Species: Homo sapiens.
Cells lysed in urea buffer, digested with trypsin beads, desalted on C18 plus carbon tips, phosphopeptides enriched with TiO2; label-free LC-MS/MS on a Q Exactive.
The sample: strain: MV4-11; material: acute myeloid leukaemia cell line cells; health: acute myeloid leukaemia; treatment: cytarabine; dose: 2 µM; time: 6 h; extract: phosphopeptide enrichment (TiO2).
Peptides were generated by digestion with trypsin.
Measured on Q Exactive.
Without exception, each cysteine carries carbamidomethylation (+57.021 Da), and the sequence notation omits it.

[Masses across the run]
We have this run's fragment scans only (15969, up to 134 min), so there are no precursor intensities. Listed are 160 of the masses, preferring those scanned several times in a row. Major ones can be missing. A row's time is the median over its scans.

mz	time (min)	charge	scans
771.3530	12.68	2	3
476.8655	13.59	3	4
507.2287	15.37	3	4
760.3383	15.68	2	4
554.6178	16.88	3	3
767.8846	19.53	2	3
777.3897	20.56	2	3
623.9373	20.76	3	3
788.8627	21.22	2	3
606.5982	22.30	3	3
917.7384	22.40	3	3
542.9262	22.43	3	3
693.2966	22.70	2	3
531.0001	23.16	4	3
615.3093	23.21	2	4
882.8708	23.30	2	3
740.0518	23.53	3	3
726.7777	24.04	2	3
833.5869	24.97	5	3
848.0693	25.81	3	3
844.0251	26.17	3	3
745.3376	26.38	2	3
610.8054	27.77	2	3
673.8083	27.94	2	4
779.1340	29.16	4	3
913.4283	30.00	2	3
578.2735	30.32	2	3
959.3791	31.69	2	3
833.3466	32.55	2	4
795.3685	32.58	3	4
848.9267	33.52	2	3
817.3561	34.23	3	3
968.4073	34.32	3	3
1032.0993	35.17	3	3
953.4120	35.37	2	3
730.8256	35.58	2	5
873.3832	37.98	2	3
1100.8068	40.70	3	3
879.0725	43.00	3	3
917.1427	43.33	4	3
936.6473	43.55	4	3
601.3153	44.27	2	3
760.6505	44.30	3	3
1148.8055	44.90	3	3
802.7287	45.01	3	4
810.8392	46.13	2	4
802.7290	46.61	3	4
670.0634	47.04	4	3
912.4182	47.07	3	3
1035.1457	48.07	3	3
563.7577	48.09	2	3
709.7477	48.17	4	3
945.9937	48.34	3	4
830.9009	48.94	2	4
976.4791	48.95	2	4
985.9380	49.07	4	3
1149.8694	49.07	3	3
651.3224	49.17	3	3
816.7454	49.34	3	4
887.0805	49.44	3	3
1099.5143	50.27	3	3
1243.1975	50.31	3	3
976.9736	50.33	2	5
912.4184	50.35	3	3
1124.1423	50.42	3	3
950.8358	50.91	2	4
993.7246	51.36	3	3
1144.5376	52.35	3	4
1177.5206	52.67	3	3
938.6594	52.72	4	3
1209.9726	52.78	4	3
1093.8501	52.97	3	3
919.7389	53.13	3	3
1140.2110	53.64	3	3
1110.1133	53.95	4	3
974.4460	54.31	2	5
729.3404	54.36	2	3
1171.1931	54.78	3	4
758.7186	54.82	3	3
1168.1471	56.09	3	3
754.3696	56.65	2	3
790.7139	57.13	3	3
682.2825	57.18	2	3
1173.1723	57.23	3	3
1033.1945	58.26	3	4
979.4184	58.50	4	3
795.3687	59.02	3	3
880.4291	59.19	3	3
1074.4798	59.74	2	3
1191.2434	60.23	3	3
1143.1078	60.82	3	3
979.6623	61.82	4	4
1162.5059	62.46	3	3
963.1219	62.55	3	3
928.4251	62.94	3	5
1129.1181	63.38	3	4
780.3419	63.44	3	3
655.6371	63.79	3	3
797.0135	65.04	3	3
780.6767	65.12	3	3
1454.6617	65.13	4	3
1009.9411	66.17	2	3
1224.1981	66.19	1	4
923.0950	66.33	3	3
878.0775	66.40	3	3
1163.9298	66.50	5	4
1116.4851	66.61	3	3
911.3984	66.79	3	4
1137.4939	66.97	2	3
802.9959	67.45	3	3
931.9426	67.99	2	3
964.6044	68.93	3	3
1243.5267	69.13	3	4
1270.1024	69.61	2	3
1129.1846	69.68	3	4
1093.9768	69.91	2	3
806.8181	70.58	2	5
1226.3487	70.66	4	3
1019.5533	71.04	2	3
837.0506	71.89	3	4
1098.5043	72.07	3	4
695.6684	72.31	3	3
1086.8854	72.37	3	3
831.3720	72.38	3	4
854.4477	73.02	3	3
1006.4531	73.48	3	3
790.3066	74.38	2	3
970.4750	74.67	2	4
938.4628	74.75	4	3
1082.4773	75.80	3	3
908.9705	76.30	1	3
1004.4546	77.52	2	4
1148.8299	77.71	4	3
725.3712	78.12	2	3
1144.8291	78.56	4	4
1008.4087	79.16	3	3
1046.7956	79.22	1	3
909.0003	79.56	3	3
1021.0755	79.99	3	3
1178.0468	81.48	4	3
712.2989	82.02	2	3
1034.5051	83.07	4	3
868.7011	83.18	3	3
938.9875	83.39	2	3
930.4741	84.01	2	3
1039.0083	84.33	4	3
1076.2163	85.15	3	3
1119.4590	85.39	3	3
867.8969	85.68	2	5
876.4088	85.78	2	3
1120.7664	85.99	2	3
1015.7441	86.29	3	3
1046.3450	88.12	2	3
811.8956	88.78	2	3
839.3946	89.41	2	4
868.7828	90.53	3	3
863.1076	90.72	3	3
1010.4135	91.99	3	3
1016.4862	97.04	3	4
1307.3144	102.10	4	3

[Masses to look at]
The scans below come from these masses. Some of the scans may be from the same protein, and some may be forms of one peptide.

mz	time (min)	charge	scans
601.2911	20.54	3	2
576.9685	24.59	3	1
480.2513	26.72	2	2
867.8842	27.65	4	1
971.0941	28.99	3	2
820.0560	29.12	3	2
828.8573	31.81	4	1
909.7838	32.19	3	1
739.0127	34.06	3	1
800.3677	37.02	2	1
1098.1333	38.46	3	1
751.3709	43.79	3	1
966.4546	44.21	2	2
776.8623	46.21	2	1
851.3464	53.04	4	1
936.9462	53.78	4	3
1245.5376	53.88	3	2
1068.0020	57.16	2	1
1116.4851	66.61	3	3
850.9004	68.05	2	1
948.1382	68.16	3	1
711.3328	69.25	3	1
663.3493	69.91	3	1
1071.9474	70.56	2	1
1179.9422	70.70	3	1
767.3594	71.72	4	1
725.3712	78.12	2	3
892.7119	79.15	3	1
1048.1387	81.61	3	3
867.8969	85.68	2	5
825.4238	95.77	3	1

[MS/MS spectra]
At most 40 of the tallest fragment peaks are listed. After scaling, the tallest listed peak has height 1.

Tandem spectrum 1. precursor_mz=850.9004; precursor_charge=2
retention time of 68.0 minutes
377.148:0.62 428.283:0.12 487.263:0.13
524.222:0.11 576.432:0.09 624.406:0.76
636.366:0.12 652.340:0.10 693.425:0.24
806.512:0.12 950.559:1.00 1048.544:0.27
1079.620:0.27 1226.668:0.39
Candidates:
- NFDFEGSLS[Phospho]PVIAPK - almost certain, 98%
From: Anaphase-promoting complex subunit 1 (ANAPC1, Q9H1A4)
Identified fragments: 377.148 is b3, 428.283 is y4, 487.263 is y9-H2O^2+, 524.222 is b4, 624.406 is y6, 693.425 is y7-H3PO4, 806.512 is y8-H3PO4, 950.559 is y10-H3PO4, 1048.544 is y10, 1079.620 is y11-H3PO4, 1226.668 is y12-H3PO4

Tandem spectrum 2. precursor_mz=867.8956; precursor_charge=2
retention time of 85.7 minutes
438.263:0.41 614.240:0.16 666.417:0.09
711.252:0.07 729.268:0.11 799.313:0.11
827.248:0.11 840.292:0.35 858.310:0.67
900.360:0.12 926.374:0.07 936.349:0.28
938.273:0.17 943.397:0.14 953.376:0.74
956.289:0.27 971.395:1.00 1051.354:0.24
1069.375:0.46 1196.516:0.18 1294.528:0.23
Candidates:
- FFS[Phospho]RNS[Phospho]GLILHQR - about even, 60%
From: Zinc finger protein 304 (ZNF304, Q9HCX3), if the peptide is right
Identified fragments: 666.417 is y5, 956.289 is b7, 971.395 is b8-H3PO4, 1069.375 is b8

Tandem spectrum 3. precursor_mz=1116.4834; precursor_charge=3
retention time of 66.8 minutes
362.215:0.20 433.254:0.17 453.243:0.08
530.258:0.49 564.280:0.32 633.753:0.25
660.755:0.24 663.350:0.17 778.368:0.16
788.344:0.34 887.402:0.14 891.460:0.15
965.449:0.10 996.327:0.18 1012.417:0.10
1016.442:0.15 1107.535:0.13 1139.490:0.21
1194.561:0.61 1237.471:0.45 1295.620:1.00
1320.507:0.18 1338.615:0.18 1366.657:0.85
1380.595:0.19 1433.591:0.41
Candidates:
- DRPSES[Phospho]DELQTIQEDSAATSESLDVMASQK - about even, 45%
- DRPS[Phospho]ESDELQTIQEDSAATSESLDVMASQK - about even, 45%
From: Myelin basic protein (MBP, P02686)
Identified fragments (first sequence): 564.280 is y5, 660.755 is b11-H2O^2+, 663.350 is y6, 778.368 is y7, 891.460 is y8, 996.327 is b8, 1107.535 is y10, 1139.490 is b10-H3PO4, 1194.561 is y11, 1237.471 is b10, 1295.620 is y12, 1320.507 is b11-H2O, 1366.657 is y13, 1433.591 is b12-H2O

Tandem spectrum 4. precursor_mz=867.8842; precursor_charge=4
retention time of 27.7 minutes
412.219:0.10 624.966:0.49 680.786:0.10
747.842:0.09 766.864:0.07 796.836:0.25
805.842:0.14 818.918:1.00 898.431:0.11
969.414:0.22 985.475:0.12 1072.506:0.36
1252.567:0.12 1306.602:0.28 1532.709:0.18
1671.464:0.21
Candidates:
- RTNSDSALHQSTMT[Phospho]PTQPESFSSGSQDVHQK - less likely, 15%
- RTNSDS[Phospho]ALHQSTMTPTQPESFSSGSQDVHQK - less likely, 10%
- RTNS[Phospho]DSALHQSTMTPTQPESFSSGSQDVHQK - less likely, 10%
- RTNSDSALHQS[Phospho]TMTPTQPESFSSGSQDVHQK - less likely, 10%
From: CREB-regulated transcription coactivator 1 (CRTC1, Q6UUV9), if the peptide is right
Identified fragments (first sequence): 766.864 is y14^2+, 796.836 is b14-H2O^2+, 805.842 is b14^2+, 898.431 is y8, 985.475 is y9, 1072.506 is y10, 1306.602 is y12, 1532.709 is y14

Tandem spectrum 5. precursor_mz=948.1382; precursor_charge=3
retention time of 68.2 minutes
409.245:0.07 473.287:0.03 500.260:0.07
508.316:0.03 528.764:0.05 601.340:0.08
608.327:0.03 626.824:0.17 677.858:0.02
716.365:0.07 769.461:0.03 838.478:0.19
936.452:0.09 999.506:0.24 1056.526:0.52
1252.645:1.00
Candidates:
- [Acetyl]-ALVTVSRS[Phospho]PPGSGASTPVGPWDQAVQR - more likely than not, 80%
- [Acetyl]-ALVT[Phospho]VSRSPPGSGASTPVGPWDQAVQR - less likely, 5%
From: Protein phosphatase Slingshot homolog 3 (SSH3, Q8TE77)
Identified fragments (first sequence): 409.245 is b4-H2O, 473.287 is y4, 500.260 is y8^2+, 508.316 is b5-H2O, 528.764 is y9^2+, 601.340 is y5, 626.824 is y11^2+, 716.365 is y6, 769.461 is b7, 838.478 is b8-H3PO4, 936.452 is b8, 999.506 is y8, 1056.526 is y9, 1252.645 is y11

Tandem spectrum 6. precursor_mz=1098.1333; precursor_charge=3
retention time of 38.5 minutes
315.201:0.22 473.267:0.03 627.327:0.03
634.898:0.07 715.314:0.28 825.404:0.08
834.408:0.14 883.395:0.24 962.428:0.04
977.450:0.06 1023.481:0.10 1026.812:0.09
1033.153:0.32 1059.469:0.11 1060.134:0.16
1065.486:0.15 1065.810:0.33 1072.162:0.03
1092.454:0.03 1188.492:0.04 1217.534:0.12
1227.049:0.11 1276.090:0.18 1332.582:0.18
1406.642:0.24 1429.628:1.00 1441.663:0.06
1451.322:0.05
Candidates:
- KSS[Phospho]FNVSDVARPEAAGS[Phospho]PPEEGGCTEGTPAK - less likely, 30%
- KS[Phospho]SFNVSDVARPEAAGS[Phospho]PPEEGGCTEGTPAK - less likely, 30%
- KSSFNVS[Phospho]DVARPEAAGS[Phospho]PPEEGGCTEGTPAK - less likely, 20%
From: Rho GTPase-activating protein 45 (ARHGAP45, Q92619), if the peptide is right
Identified fragments (first sequence): 315.201 is y3, 473.267 is y5, 715.314 is y14^2+, 883.395 is b17-H3PO4^2+, 962.428 is y20-H3PO4^2+, 977.450 is y10, 1065.486 is precursor-H3PO4^3+, 1092.454 is precursor-NH3^3+, 1217.534 is y12-H2O, 1276.090 is y26-H3PO4^2+, 1332.582 is y13, 1406.642 is y28-H3PO4^2+, 1429.628 is y14

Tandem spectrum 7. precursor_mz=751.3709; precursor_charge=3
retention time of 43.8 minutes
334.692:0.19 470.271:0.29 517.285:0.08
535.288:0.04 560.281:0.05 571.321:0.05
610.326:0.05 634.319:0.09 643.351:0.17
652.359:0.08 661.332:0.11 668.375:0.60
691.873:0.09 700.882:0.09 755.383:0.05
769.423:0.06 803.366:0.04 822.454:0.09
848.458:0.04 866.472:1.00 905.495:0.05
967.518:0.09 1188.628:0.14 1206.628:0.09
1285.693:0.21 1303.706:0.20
Candidates:
- GSLAEAVGS[Phospho]PPPAATPTPTPPTR - about even, 45%
- GS[Phospho]LAEAVGSPPPAATPTPTPPTR - less likely, 35%
- GSLAEAVGSPPPAAT[Phospho]PTPTPPTR - less likely, 10%
From: Epsin-1 (EPN1, Q9Y6I3)
Identified fragments (first sequence): 334.692 is y6^2+, 470.271 is y4, 535.288 is int. PPPAAT, 571.321 is y5, 610.326 is b7-H2O, 643.351 is y13-H2O^2+, 652.359 is y13^2+, 668.375 is y6, 691.873 is y14-H2O^2+, 700.882 is y14^2+, 769.423 is y7, 848.458 is y8-H2O, 866.472 is y8, 967.518 is y9, 1188.628 is y12-H2O, 1285.693 is y13-H2O, 1303.706 is y13

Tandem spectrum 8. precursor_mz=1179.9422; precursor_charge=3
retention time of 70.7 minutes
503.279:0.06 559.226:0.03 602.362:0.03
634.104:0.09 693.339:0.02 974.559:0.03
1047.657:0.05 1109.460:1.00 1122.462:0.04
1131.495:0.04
Candidates:
- KPVLPALTINPTIAEGPS[Phospho]PTSEGASEANLVDLQK - less likely, 30%
- KPVLPALTINPTIAEGPSPTSEGAS[Phospho]EANLVDLQK - less likely, 10%
- KPVLPALTINPTIAEGPSPTS[Phospho]EGASEANLVDLQK - less likely, 10%
From: Dual specificity mitogen-activated protein kinase kinase 2 (MAP2K2, P36507), if the peptide is right
Identified fragments (first sequence): 503.279 is y4, 602.362 is y5, 1047.657 is b10

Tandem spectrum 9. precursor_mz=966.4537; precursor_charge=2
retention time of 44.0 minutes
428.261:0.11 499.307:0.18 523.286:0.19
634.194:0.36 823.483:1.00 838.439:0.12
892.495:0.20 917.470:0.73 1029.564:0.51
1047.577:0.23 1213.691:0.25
Candidates:
- TDGFAEAIHS[Phospho]PQVAGVPR - highly likely, 90%
From: Nucleoprotein TPR (TPR, P12270)
Identified fragments: 428.261 is y4, 499.307 is y5, 823.483 is y8, 892.495 is y9-H3PO4, 917.470 is precursor-H3PO4^2+, 1029.564 is y10-H3PO4, 1213.691 is y12-H3PO4

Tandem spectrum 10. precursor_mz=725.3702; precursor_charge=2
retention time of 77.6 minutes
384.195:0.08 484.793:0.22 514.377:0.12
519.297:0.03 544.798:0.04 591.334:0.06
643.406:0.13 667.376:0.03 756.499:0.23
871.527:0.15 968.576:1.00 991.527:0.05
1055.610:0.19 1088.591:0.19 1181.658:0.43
Candidates:
- GLGS[Phospho]SPDLELLLR - highly likely, 85%
- GLGSS[Phospho]PDLELLLR - less likely, 10%
From: Solute carrier family 35 member C2 (SLC35C2, Q9NQQ7)
Identified fragments (first sequence): 484.793 is y8^2+, 514.377 is y4, 591.334 is y11-H3PO4^2+, 756.499 is y6, 871.527 is y7, 968.576 is y8, 1055.610 is y9, 1181.658 is y11-H3PO4

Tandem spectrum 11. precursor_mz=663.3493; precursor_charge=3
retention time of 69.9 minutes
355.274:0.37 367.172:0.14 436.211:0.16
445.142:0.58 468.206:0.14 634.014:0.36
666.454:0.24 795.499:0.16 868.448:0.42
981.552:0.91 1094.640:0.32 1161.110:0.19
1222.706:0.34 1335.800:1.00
Candidates:
- KIIPTLEEGLQLPS[Phospho]PTAT - highly likely, 85%
From: Heterogeneous nuclear ribonucleoprotein K (HNRNPK, P61978)
Identified fragments: 355.274 is b3, 666.454 is b6, 795.499 is b7, 981.552 is b9, 1094.640 is b10, 1222.706 is b11, 1335.800 is b12

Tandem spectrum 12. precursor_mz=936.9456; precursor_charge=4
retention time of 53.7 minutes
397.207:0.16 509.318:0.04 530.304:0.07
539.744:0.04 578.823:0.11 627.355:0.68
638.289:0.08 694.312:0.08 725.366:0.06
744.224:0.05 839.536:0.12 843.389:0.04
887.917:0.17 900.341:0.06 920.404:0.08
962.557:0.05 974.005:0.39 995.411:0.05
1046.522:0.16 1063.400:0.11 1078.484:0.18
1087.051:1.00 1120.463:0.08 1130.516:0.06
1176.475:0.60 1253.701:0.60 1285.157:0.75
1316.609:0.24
Candidates:
- S[Phospho]PSHSGEPFGLPGLEPEPGGPQAGEPPPPLAGDKPHK - about even, 55%
- SPSHS[Phospho]GEPFGLPGLEPEPGGPQAGEPPPPLAGDKPHK - less likely, 20%
- SPS[Phospho]HSGEPFGLPGLEPEPGGPQAGEPPPPLAGDKPHK - less likely, 15%
From: Zinc finger protein 48 (ZNF48, Q96MX3)
Identified fragments (first sequence): 397.207 is int. PGLE, 509.318 is y4, 530.304 is y10^2+, 539.744 is b11-H3PO4^2+, 578.823 is y11^2+, 627.355 is y12^2+, 744.224 is b7-H2O, 962.557 is y9, 974.005 is y20^2+, 1063.400 is b10, 1078.484 is b11-H3PO4, 1087.051 is y22^2+, 1176.475 is b11, 1253.701 is y12, 1285.157 is y26^2+

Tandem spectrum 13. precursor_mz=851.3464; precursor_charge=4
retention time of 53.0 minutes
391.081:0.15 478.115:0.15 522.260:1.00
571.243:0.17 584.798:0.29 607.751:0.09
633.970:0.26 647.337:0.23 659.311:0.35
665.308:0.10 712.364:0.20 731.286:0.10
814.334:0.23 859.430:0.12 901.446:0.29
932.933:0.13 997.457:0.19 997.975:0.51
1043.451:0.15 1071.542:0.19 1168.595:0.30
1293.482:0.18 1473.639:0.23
Candidates:
- CDDSPRT[Phospho]PSNTPSAEADWS[Phospho]PGLELHPDYK - less likely, 15%
- CDDSPRTPSNT[Phospho]PSAEADWS[Phospho]PGLELHPDYK - less likely, 15%
- CDDS[Phospho]PRTPSNTPSAEADWS[Phospho]PGLELHPDYK - less likely, 15%
- CDDSPRT[Phospho]PSNT[Phospho]PSAEADWSPGLELHPDYK - less likely, 5%
From: Deoxynucleoside triphosphate triphosphohydrolase SAMHD1 (SAMHD1, Q9Y3Z3), if the peptide is right
Identified fragments (first sequence): 478.115 is b4, 522.260 is y4, 584.798 is y10^2+, 659.311 is y5, 712.364 is y12-H3PO4^2+, 731.286 is b6, 901.446 is y7, 997.457 is y18-H3PO4^2+, 1071.542 is y9, 1168.595 is y10, 1293.482 is b11-H2O

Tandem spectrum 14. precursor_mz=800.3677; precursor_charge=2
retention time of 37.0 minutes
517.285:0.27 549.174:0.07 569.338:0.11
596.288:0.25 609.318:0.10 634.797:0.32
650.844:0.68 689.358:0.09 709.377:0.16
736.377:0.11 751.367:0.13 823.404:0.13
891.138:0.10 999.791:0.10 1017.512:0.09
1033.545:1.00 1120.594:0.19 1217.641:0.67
Candidates:
- SNT[Phospho]PSPLNLSSTSSK - highly likely, 90%
- S[Phospho]NTPSPLNLSSTSSK - less likely, 10%
From: Zinc finger E-box-binding homeobox 2 (ZEB2, O60315)
Identified fragments (first sequence): 517.285 is y10^2+, 549.174 is b5-H2O, 596.288 is y6, 609.318 is y12^2+, 650.844 is y13-H3PO4^2+, 709.377 is y7, 751.367 is precursor-H3PO4^2+, 823.404 is y8, 1033.545 is y10, 1120.594 is y11, 1217.641 is y12

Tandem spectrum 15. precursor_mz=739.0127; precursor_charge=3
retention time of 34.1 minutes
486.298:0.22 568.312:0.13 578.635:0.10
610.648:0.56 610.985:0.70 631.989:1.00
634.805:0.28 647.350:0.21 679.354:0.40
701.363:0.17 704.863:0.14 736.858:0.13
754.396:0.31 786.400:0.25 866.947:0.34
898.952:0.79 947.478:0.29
Candidates:
- S[Phospho]PGPPQVDGTPTM[Oxidation]SLERPPR - highly likely, 90%
From: Phosphoinositide 3-kinase adapter protein 1 (PIK3AP1, Q6ZUJ8)
Identified fragments: 631.989 is y17^3+, 647.350 is y12-CH4SO^2+, 679.354 is y12^2+, 704.863 is y13-CH4SO^2+, 736.858 is y13^2+, 754.396 is y14-CH4SO^2+, 786.400 is y14^2+, 866.947 is y16-CH4SO^2+, 898.952 is y16^2+, 947.478 is y17^2+

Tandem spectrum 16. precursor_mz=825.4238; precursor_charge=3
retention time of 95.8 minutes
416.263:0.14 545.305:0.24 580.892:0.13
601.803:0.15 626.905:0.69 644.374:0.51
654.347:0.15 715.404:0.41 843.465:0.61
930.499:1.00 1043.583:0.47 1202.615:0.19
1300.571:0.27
Candidates:
- VLGSEPAPVS[Phospho]AETLLSQAVEQLR - about even, 50%
- VLGSEPAPVSAET[Phospho]LLSQAVEQLR - less likely, 35%
From: Pleckstrin homology domain-containing family O member 2 (PLEKHO2, Q8TD55)
Identified fragments (first sequence): 416.263 is y3, 545.305 is y4, 644.374 is y5, 654.347 is b7, 715.404 is y6, 843.465 is y7, 930.499 is y8, 1043.583 is y9, 1300.571 is b13-H2O

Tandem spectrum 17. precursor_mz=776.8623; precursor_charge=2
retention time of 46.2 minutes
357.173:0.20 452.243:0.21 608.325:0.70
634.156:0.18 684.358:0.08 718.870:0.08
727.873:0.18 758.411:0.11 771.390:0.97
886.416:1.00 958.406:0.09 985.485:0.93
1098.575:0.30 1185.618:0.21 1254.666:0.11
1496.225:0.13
Candidates:
- S[Phospho]LSSLVDYPHQAR - about even, 60%
- SLS[Phospho]SLVDYPHQAR - less likely, 30%
- SLSS[Phospho]LVDYPHQAR - less likely, 10%
From: Rho GTPase-activating protein 45 (ARHGAP45, Q92619)
Identified fragments (first sequence): 357.173 is b4-H3PO4, 608.325 is y5, 684.358 is b7-H3PO4, 727.873 is precursor-H3PO4^2+, 771.390 is y6, 886.416 is y7, 985.485 is y8, 1098.575 is y9

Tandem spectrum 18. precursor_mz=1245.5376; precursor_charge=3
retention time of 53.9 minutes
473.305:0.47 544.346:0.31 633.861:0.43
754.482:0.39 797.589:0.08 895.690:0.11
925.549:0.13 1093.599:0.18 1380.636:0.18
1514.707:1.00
Candidates:
- YMAENPTAGVVQEEEEDNLEYDS[Phospho]DGNPIAPTKK selected as M+1 - less likely, 30%
- YMAENPT[Phospho]AGVVQEEEEDNLEYDSDGNPIAPTKK selected as M+1 - less likely, 10%
- YMAENPTAGVVQEEEEDNLEY[Phospho]DSDGNPIAPTKK selected as M+1 - less likely, 10%
From: ATP-dependent RNA helicase DDX42 (DDX42, Q86XP3), if the peptide is right
Identified fragments (first sequence): 473.305 is y4, 544.346 is y5, 754.482 is y7, 925.549 is y9

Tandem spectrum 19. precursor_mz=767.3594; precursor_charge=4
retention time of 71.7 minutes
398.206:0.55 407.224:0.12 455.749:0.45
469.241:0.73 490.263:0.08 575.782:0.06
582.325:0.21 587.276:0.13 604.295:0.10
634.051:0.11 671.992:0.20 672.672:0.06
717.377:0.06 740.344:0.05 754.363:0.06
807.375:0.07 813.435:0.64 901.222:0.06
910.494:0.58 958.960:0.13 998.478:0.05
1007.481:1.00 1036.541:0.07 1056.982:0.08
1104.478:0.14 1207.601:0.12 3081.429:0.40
Candidates:
- [Acetyl]-AAAAAALSGAGTPPAGGGAGGGGAGGGGS[Phospho]PPGGWAVAR - highly likely, 90%
From: Forkhead box protein K2 (FOXK2, Q01167)
Identified fragments: 398.206 is b5, 407.224 is y8^2+, 455.749 is y9^2+, 469.241 is b6, 490.263 is y10-H3PO4^2+, 575.782 is y13-H3PO4^2+, 582.325 is b7, 604.295 is y14-H3PO4^2+, 813.435 is y8, 910.494 is y9, 958.960 is y25-H3PO4^2+, 1007.481 is y26-H3PO4^2+, 1036.541 is y11-H3PO4, 1207.601 is y14-H3PO4

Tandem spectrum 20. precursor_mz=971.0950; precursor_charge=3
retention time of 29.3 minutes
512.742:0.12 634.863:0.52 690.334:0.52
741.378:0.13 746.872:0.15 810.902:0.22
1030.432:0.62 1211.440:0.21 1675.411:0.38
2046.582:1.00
Candidates:
- AGIPQHHPPMAQNLQYPDDS[Phospho]DDEKK - about even, 55%
From: Nectin-1 (NECTIN1, Q15223), if the peptide is right
Identified fragments: 690.334 is b13^2+, 741.378 is b7, 746.872 is b14^2+, 810.902 is b15^2+, 1030.432 is y9-H3PO4

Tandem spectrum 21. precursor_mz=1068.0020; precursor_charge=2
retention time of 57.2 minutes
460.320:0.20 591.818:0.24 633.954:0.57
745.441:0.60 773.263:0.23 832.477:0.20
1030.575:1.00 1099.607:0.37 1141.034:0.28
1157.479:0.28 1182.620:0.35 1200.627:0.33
Candidates:
- TATVSS[Phospho]PLTS[Phospho]PTSPSTLSLK - about even, 40%
- TATVS[Phospho]SPLTS[Phospho]PTSPSTLSLK - less likely, 25%
- TAT[Phospho]VSSPLTS[Phospho]PTSPSTLSLK - less likely, 10%
- T[Phospho]ATVSSPLTS[Phospho]PTSPSTLSLK - less likely, 5%
From: Bridging integrator 2 (BIN2, Q9UBW5)
Identified fragments (first sequence): 460.320 is y4, 745.441 is y7, 832.477 is y8, 1030.575 is y10, 1099.607 is y11-H3PO4, 1200.627 is y12-H3PO4

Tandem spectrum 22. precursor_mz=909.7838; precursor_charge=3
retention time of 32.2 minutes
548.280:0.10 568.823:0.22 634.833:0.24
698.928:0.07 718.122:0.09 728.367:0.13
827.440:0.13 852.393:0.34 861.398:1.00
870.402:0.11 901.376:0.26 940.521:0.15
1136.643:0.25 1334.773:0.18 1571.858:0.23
Candidates:
- STAQQELDGKPAS[Phospho]PTPVIVASHTANK - less likely, 30%
- STAQQELDGKPASPT[Phospho]PVIVASHTANK - less likely, 25%
From: Coatomer subunit beta' (COPB2, P35606), if the peptide is right
Identified fragments (first sequence): 568.823 is y11^2+, 728.367 is y7, 827.440 is y8, 940.521 is y9, 1136.643 is y11, 1571.858 is y16-H3PO4

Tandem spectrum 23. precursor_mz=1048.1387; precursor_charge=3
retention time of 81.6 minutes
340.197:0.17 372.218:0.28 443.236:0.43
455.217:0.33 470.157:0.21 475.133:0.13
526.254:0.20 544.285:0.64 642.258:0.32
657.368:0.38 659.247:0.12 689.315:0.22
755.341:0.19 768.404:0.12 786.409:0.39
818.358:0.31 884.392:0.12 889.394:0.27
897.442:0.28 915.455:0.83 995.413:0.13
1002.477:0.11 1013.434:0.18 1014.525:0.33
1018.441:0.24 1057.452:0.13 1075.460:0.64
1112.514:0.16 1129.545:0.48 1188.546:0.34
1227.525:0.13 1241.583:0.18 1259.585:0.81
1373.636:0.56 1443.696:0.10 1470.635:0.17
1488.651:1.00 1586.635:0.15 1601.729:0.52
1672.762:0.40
Candidates:
- AIPELDAYEAEGLALDDEDVEELTAS[Phospho]QR - highly likely, 85%
From: DNA replication licensing factor MCM2 (MCM2, P49736)
Identified fragments: 443.236 is y4-H3PO4, 455.217 is int. PELD, 475.133 is int. DDED, 526.254 is int. PELDA, 544.285 is y5-H3PO4, 642.258 is y5, 657.368 is y6-H3PO4, 689.315 is int. PELDAY, 755.341 is y6, 786.409 is y7-H3PO4, 884.392 is y7, 915.455 is y8-H3PO4, 995.413 is y8-H2O, 1002.477 is b9, 1013.434 is y8, 1014.525 is y9-H3PO4, 1112.514 is y9, 1129.545 is y10-H3PO4, 1227.525 is y10, 1241.583 is b12-H2O, 1259.585 is b12, 1373.636 is y12-H3PO4, 1443.696 is b14, 1470.635 is y26-H2O^2+, 1488.651 is y13-H3PO4, 1586.635 is y13, 1601.729 is y14-H3PO4, 1672.762 is y15-H3PO4

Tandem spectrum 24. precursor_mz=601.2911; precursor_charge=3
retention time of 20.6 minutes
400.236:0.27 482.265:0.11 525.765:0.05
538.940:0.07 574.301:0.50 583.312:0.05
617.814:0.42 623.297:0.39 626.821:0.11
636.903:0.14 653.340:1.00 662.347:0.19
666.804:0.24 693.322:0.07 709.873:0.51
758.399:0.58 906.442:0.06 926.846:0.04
Candidates:
- STPLASPSPSPGRS[Phospho]PQR - about even, 50%
- STPLASPSPS[Phospho]PGRSPQR - less likely, 30%
- STPLASPS[Phospho]PSPGRSPQR - less likely, 10%
From: Protein ELYS (AHCTF1, Q8WYP5)
Identified fragments (first sequence): 400.236 is y3, 482.265 is y9-H3PO4^2+, 574.301 is y11-H3PO4^2+, 617.814 is y12-H3PO4^2+, 623.297 is y11^2+, 653.340 is y13-H3PO4^2+, 666.804 is y12^2+, 693.322 is b14-NH3^2+, 709.873 is y14-H3PO4^2+, 758.399 is y15-H3PO4^2+

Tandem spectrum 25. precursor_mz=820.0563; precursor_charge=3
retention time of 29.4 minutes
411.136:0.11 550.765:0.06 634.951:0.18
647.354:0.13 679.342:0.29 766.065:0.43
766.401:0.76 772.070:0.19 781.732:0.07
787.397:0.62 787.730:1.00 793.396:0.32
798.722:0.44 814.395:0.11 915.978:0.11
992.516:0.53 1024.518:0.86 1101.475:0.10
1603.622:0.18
Candidates:
- SRS[Phospho]PGPPQVDGTPTM[Oxidation]SLERPPR - about even, 55%
From: Phosphoinositide 3-kinase adapter protein 1 (PIK3AP1, Q6ZUJ8), if the peptide is right
Identified fragments: 411.136 is b3, 679.342 is y12^2+, 787.397 is precursor-H3PO4^3+, 787.730 is precursor-H3PO4^3+ M+1, 798.722 is precursor-CH4SO^3+, 814.395 is precursor-NH3^3+, 992.516 is y19-CH4SO^2+, 1024.518 is y19^2+, 1101.475 is b10

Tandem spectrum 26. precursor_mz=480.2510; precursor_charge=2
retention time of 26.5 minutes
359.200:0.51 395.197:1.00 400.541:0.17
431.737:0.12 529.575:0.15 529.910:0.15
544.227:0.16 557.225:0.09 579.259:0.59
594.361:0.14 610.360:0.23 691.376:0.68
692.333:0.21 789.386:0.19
Candidates:
- AVPIGT[Phospho]PPK - more likely than not, 70%
From: Protein PAT1 homolog 1 (PATL1, Q86TB9), if the peptide is right
Identified fragments: 395.197 is y7^2+, 579.259 is y5, 594.361 is y6-H3PO4, 692.333 is y6, 789.386 is y7

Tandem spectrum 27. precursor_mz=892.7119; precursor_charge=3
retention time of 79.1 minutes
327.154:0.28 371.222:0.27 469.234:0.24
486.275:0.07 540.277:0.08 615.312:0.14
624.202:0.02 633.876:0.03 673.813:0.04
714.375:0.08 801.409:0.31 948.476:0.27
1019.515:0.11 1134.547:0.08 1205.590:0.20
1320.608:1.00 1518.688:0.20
Candidates:
- MAAAAAAAGDS[Phospho]DSWDADAFSVEDPVR - more likely than not, 65%
- MAAAAAAAGDSDS[Phospho]WDADAFSVEDPVR - less likely, 25%
From: Eukaryotic translation initiation factor 3 subunit J (EIF3J, O75822)
Identified fragments (first sequence): 327.154 is b4-H2O, 469.234 is y4-NH3, 486.275 is y4, 615.312 is y5, 714.375 is y6, 801.409 is y7, 948.476 is y8, 1019.515 is y9, 1134.547 is y10, 1205.590 is y11, 1320.608 is y12

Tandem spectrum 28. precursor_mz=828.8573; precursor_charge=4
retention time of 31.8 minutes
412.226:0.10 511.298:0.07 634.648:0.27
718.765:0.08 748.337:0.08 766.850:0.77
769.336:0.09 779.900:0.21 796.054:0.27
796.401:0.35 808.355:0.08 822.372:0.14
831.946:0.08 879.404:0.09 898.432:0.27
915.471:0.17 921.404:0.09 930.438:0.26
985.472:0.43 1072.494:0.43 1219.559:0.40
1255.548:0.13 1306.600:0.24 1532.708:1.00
Candidates:
- TNSDSALHQSTMT[Phospho]PTQPESFSSGSQDVHQK - less likely, 25%
- TNS[Phospho]DSALHQSTMTPTQPESFSSGSQDVHQK - less likely, 15%
- TNSDS[Phospho]ALHQSTMTPTQPESFSSGSQDVHQK - less likely, 15%
- T[Phospho]NSDSALHQSTMTPTQPESFSSGSQDVHQK - less likely, 10%
From: CREB-regulated transcription coactivator 1 (CRTC1, Q6UUV9), if the peptide is right
Identified fragments (first sequence): 412.226 is y3, 511.298 is y4, 718.765 is b13-H2O^2+, 766.850 is y14^2+, 808.355 is b8-H2O, 822.372 is y15-NH3^2+, 898.432 is y8, 921.404 is y17-NH3^2+, 985.472 is y9, 1072.494 is y10, 1219.559 is y11, 1255.548 is b12-H2O, 1306.600 is y12, 1532.708 is y14

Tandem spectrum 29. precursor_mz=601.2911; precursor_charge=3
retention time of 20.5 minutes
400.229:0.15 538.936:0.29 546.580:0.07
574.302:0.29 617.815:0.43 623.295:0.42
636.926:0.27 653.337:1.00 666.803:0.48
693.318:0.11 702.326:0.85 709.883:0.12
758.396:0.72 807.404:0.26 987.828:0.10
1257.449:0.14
Candidates:
- STPLASPSPSPGRS[Phospho]PQR - about even, 45%
- STPLASPSPS[Phospho]PGRSPQR - less likely, 25%
- STPLASPS[Phospho]PSPGRSPQR - less likely, 15%
From: Protein ELYS (AHCTF1, Q8WYP5)
Identified fragments (first sequence): 400.229 is y3, 574.302 is y11-H3PO4^2+, 617.815 is y12-H3PO4^2+, 623.295 is y11^2+, 653.337 is y13-H3PO4^2+, 666.803 is y12^2+, 693.318 is b14-NH3^2+, 702.326 is y13^2+, 709.883 is y14-H3PO4^2+, 758.396 is y15-H3PO4^2+, 807.404 is y15^2+

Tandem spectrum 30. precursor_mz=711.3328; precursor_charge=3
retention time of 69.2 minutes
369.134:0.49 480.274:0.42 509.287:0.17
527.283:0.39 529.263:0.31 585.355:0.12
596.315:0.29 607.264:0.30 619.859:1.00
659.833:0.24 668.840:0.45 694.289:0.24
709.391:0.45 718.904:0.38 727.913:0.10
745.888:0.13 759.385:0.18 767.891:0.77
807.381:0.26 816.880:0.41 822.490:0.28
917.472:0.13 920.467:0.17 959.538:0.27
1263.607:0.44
Candidates:
- EAGELPTS[Phospho]PLHLLS[Phospho]PGTPR - about even, 60%
- EAGELPTS[Phospho]PLHLLSPGT[Phospho]PR - less likely, 30%
From: Lethal(3)malignant brain tumor-like protein 2 (L3MBTL2, Q969R5)
Identified fragments (first sequence): 369.134 is b4-H2O, 480.274 is y9-H3PO4^2+, 509.287 is y5-H2O, 527.283 is y5, 529.263 is y9^2+, 596.315 is y6-H3PO4, 668.840 is y12-H3PO4^2+, 694.289 is y6, 709.391 is y7-H3PO4, 767.891 is y14-H3PO4^2+, 807.381 is y7, 816.880 is y14^2+, 822.490 is y8-H3PO4, 917.472 is y17-H3PO4^2+, 920.467 is y8, 959.538 is y9-H3PO4

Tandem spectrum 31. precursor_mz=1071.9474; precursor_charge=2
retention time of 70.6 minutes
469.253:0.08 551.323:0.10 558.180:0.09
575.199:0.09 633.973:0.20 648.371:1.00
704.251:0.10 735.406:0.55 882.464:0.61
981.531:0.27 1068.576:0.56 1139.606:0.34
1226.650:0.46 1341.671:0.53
Candidates:
- FDS[Phospho]NEEDSASVFSPSFGLK - almost certain, 99%
From: DNA topoisomerase 2-beta (TOP2B, Q02880)
Identified fragments: 551.323 is y5, 575.199 is b5-H3PO4, 648.371 is y6, 704.251 is b6-H3PO4, 735.406 is y7, 882.464 is y8, 981.531 is y9, 1068.576 is y10, 1139.606 is y11, 1226.650 is y12, 1341.671 is y13

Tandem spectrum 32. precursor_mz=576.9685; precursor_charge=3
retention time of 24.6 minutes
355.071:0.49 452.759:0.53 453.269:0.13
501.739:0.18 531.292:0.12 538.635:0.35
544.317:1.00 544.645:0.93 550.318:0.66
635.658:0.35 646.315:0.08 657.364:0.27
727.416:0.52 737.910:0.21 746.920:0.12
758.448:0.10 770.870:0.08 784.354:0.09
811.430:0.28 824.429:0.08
Candidates:
- RPLAPSGRS[Phospho]PVEGLGR - highly likely, 85%
From: U5 small nuclear ribonucleoprotein TSSC4 (TSSC4, Q9Y5U2)
Identified fragments: 452.759 is b9-H3PO4^2+, 501.739 is b9^2+, 531.292 is y5, 544.317 is precursor-H3PO4^3+, 646.315 is y12^2+, 727.416 is y7, 737.910 is y15-H3PO4^2+

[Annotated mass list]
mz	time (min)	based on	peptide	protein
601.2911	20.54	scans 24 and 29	STPLASPSPSPGRS[Phospho]PQR (site uncertain)	AHCTF1
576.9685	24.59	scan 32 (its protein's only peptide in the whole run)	RPLAPSGRS[Phospho]PVEGLGR	TSSC4 (rests on one peptide)
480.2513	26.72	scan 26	AVPIGT[Phospho]PPK (uncertain)	PATL1, if the peptide is right
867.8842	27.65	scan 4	RTNSDSALHQSTMT[Phospho]PTQPESFSSGSQDVHQK (only a guess)	CRTC1, if the peptide is right
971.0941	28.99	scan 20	AGIPQHHPPMAQNLQYPDDS[Phospho]DDEKK (uncertain)	NECTIN1, if the peptide is right
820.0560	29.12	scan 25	SRS[Phospho]PGPPQVDGTPTM[Oxidation]SLERPPR (uncertain)	PIK3AP1, if the peptide is right
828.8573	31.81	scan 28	TNSDSALHQSTMT[Phospho]PTQPESFSSGSQDVHQK (only a guess)	CRTC1, if the peptide is right
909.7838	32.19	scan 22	STAQQELDGKPAS[Phospho]PTPVIVASHTANK (only a guess)	COPB2, if the peptide is right
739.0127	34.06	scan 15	S[Phospho]PGPPQVDGTPTM[Oxidation]SLERPPR	PIK3AP1
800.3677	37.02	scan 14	SNT[Phospho]PSPLNLSSTSSK (site uncertain)	ZEB2
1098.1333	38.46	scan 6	KSS[Phospho]FNVSDVARPEAAGS[Phospho]PPEEGGCTEGTPAK (only a guess)	ARHGAP45, if the peptide is right
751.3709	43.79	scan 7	GSLAEAVGS[Phospho]PPPAATPTPTPPTR (site uncertain)	EPN1
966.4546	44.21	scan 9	TDGFAEAIHS[Phospho]PQVAGVPR	TPR
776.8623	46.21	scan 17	S[Phospho]LSSLVDYPHQAR (site uncertain)	ARHGAP45
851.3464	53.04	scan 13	CDDSPRT[Phospho]PSNTPSAEADWS[Phospho]PGLELHPDYK (only a guess)	SAMHD1, if the peptide is right
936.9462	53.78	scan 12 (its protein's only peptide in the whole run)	S[Phospho]PSHSGEPFGLPGLEPEPGGPQAGEPPPPLAGDKPHK (site uncertain)	ZNF48 (rests on one peptide)
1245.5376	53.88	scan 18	YMAENPTAGVVQEEEEDNLEYDS[Phospho]DGNPIAPTKK selected as M+1 (only a guess)	DDX42, if the peptide is right
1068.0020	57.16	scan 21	TATVSS[Phospho]PLTS[Phospho]PTSPSTLSLK (site uncertain)	BIN2
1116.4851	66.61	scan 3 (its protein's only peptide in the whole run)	DRPSES[Phospho]DELQTIQEDSAATSESLDVMASQK (site uncertain)	MBP (rests on one peptide)
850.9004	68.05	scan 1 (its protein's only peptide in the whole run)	NFDFEGSLS[Phospho]PVIAPK	ANAPC1 (rests on one peptide)
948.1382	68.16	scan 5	[Acetyl]-ALVTVSRS[Phospho]PPGSGASTPVGPWDQAVQR (site uncertain)	SSH3
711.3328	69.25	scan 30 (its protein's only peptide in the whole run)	EAGELPTS[Phospho]PLHLLS[Phospho]PGTPR (site uncertain)	L3MBTL2 (rests on one peptide)
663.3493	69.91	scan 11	KIIPTLEEGLQLPS[Phospho]PTAT	HNRNPK
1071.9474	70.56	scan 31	FDS[Phospho]NEEDSASVFSPSFGLK	TOP2B
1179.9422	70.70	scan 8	KPVLPALTINPTIAEGPS[Phospho]PTSEGASEANLVDLQK (only a guess)	MAP2K2, if the peptide is right
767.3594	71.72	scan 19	[Acetyl]-AAAAAALSGAGTPPAGGGAGGGGAGGGGS[Phospho]PPGGWAVAR	FOXK2
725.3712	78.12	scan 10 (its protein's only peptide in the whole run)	GLGS[Phospho]SPDLELLLR (site uncertain)	SLC35C2 (rests on one peptide)
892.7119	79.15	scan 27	MAAAAAAAGDS[Phospho]DSWDADAFSVEDPVR (site uncertain)	EIF3J
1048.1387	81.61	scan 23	AIPELDAYEAEGLALDDEDVEELTAS[Phospho]QR	MCM2
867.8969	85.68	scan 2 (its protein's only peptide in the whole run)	FFS[Phospho]RNS[Phospho]GLILHQR (uncertain)	ZNF304, if the peptide is right (rests on one peptide)
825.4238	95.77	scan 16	VLGSEPAPVS[Phospho]AETLLSQAVEQLR (site uncertain)	PLEKHO2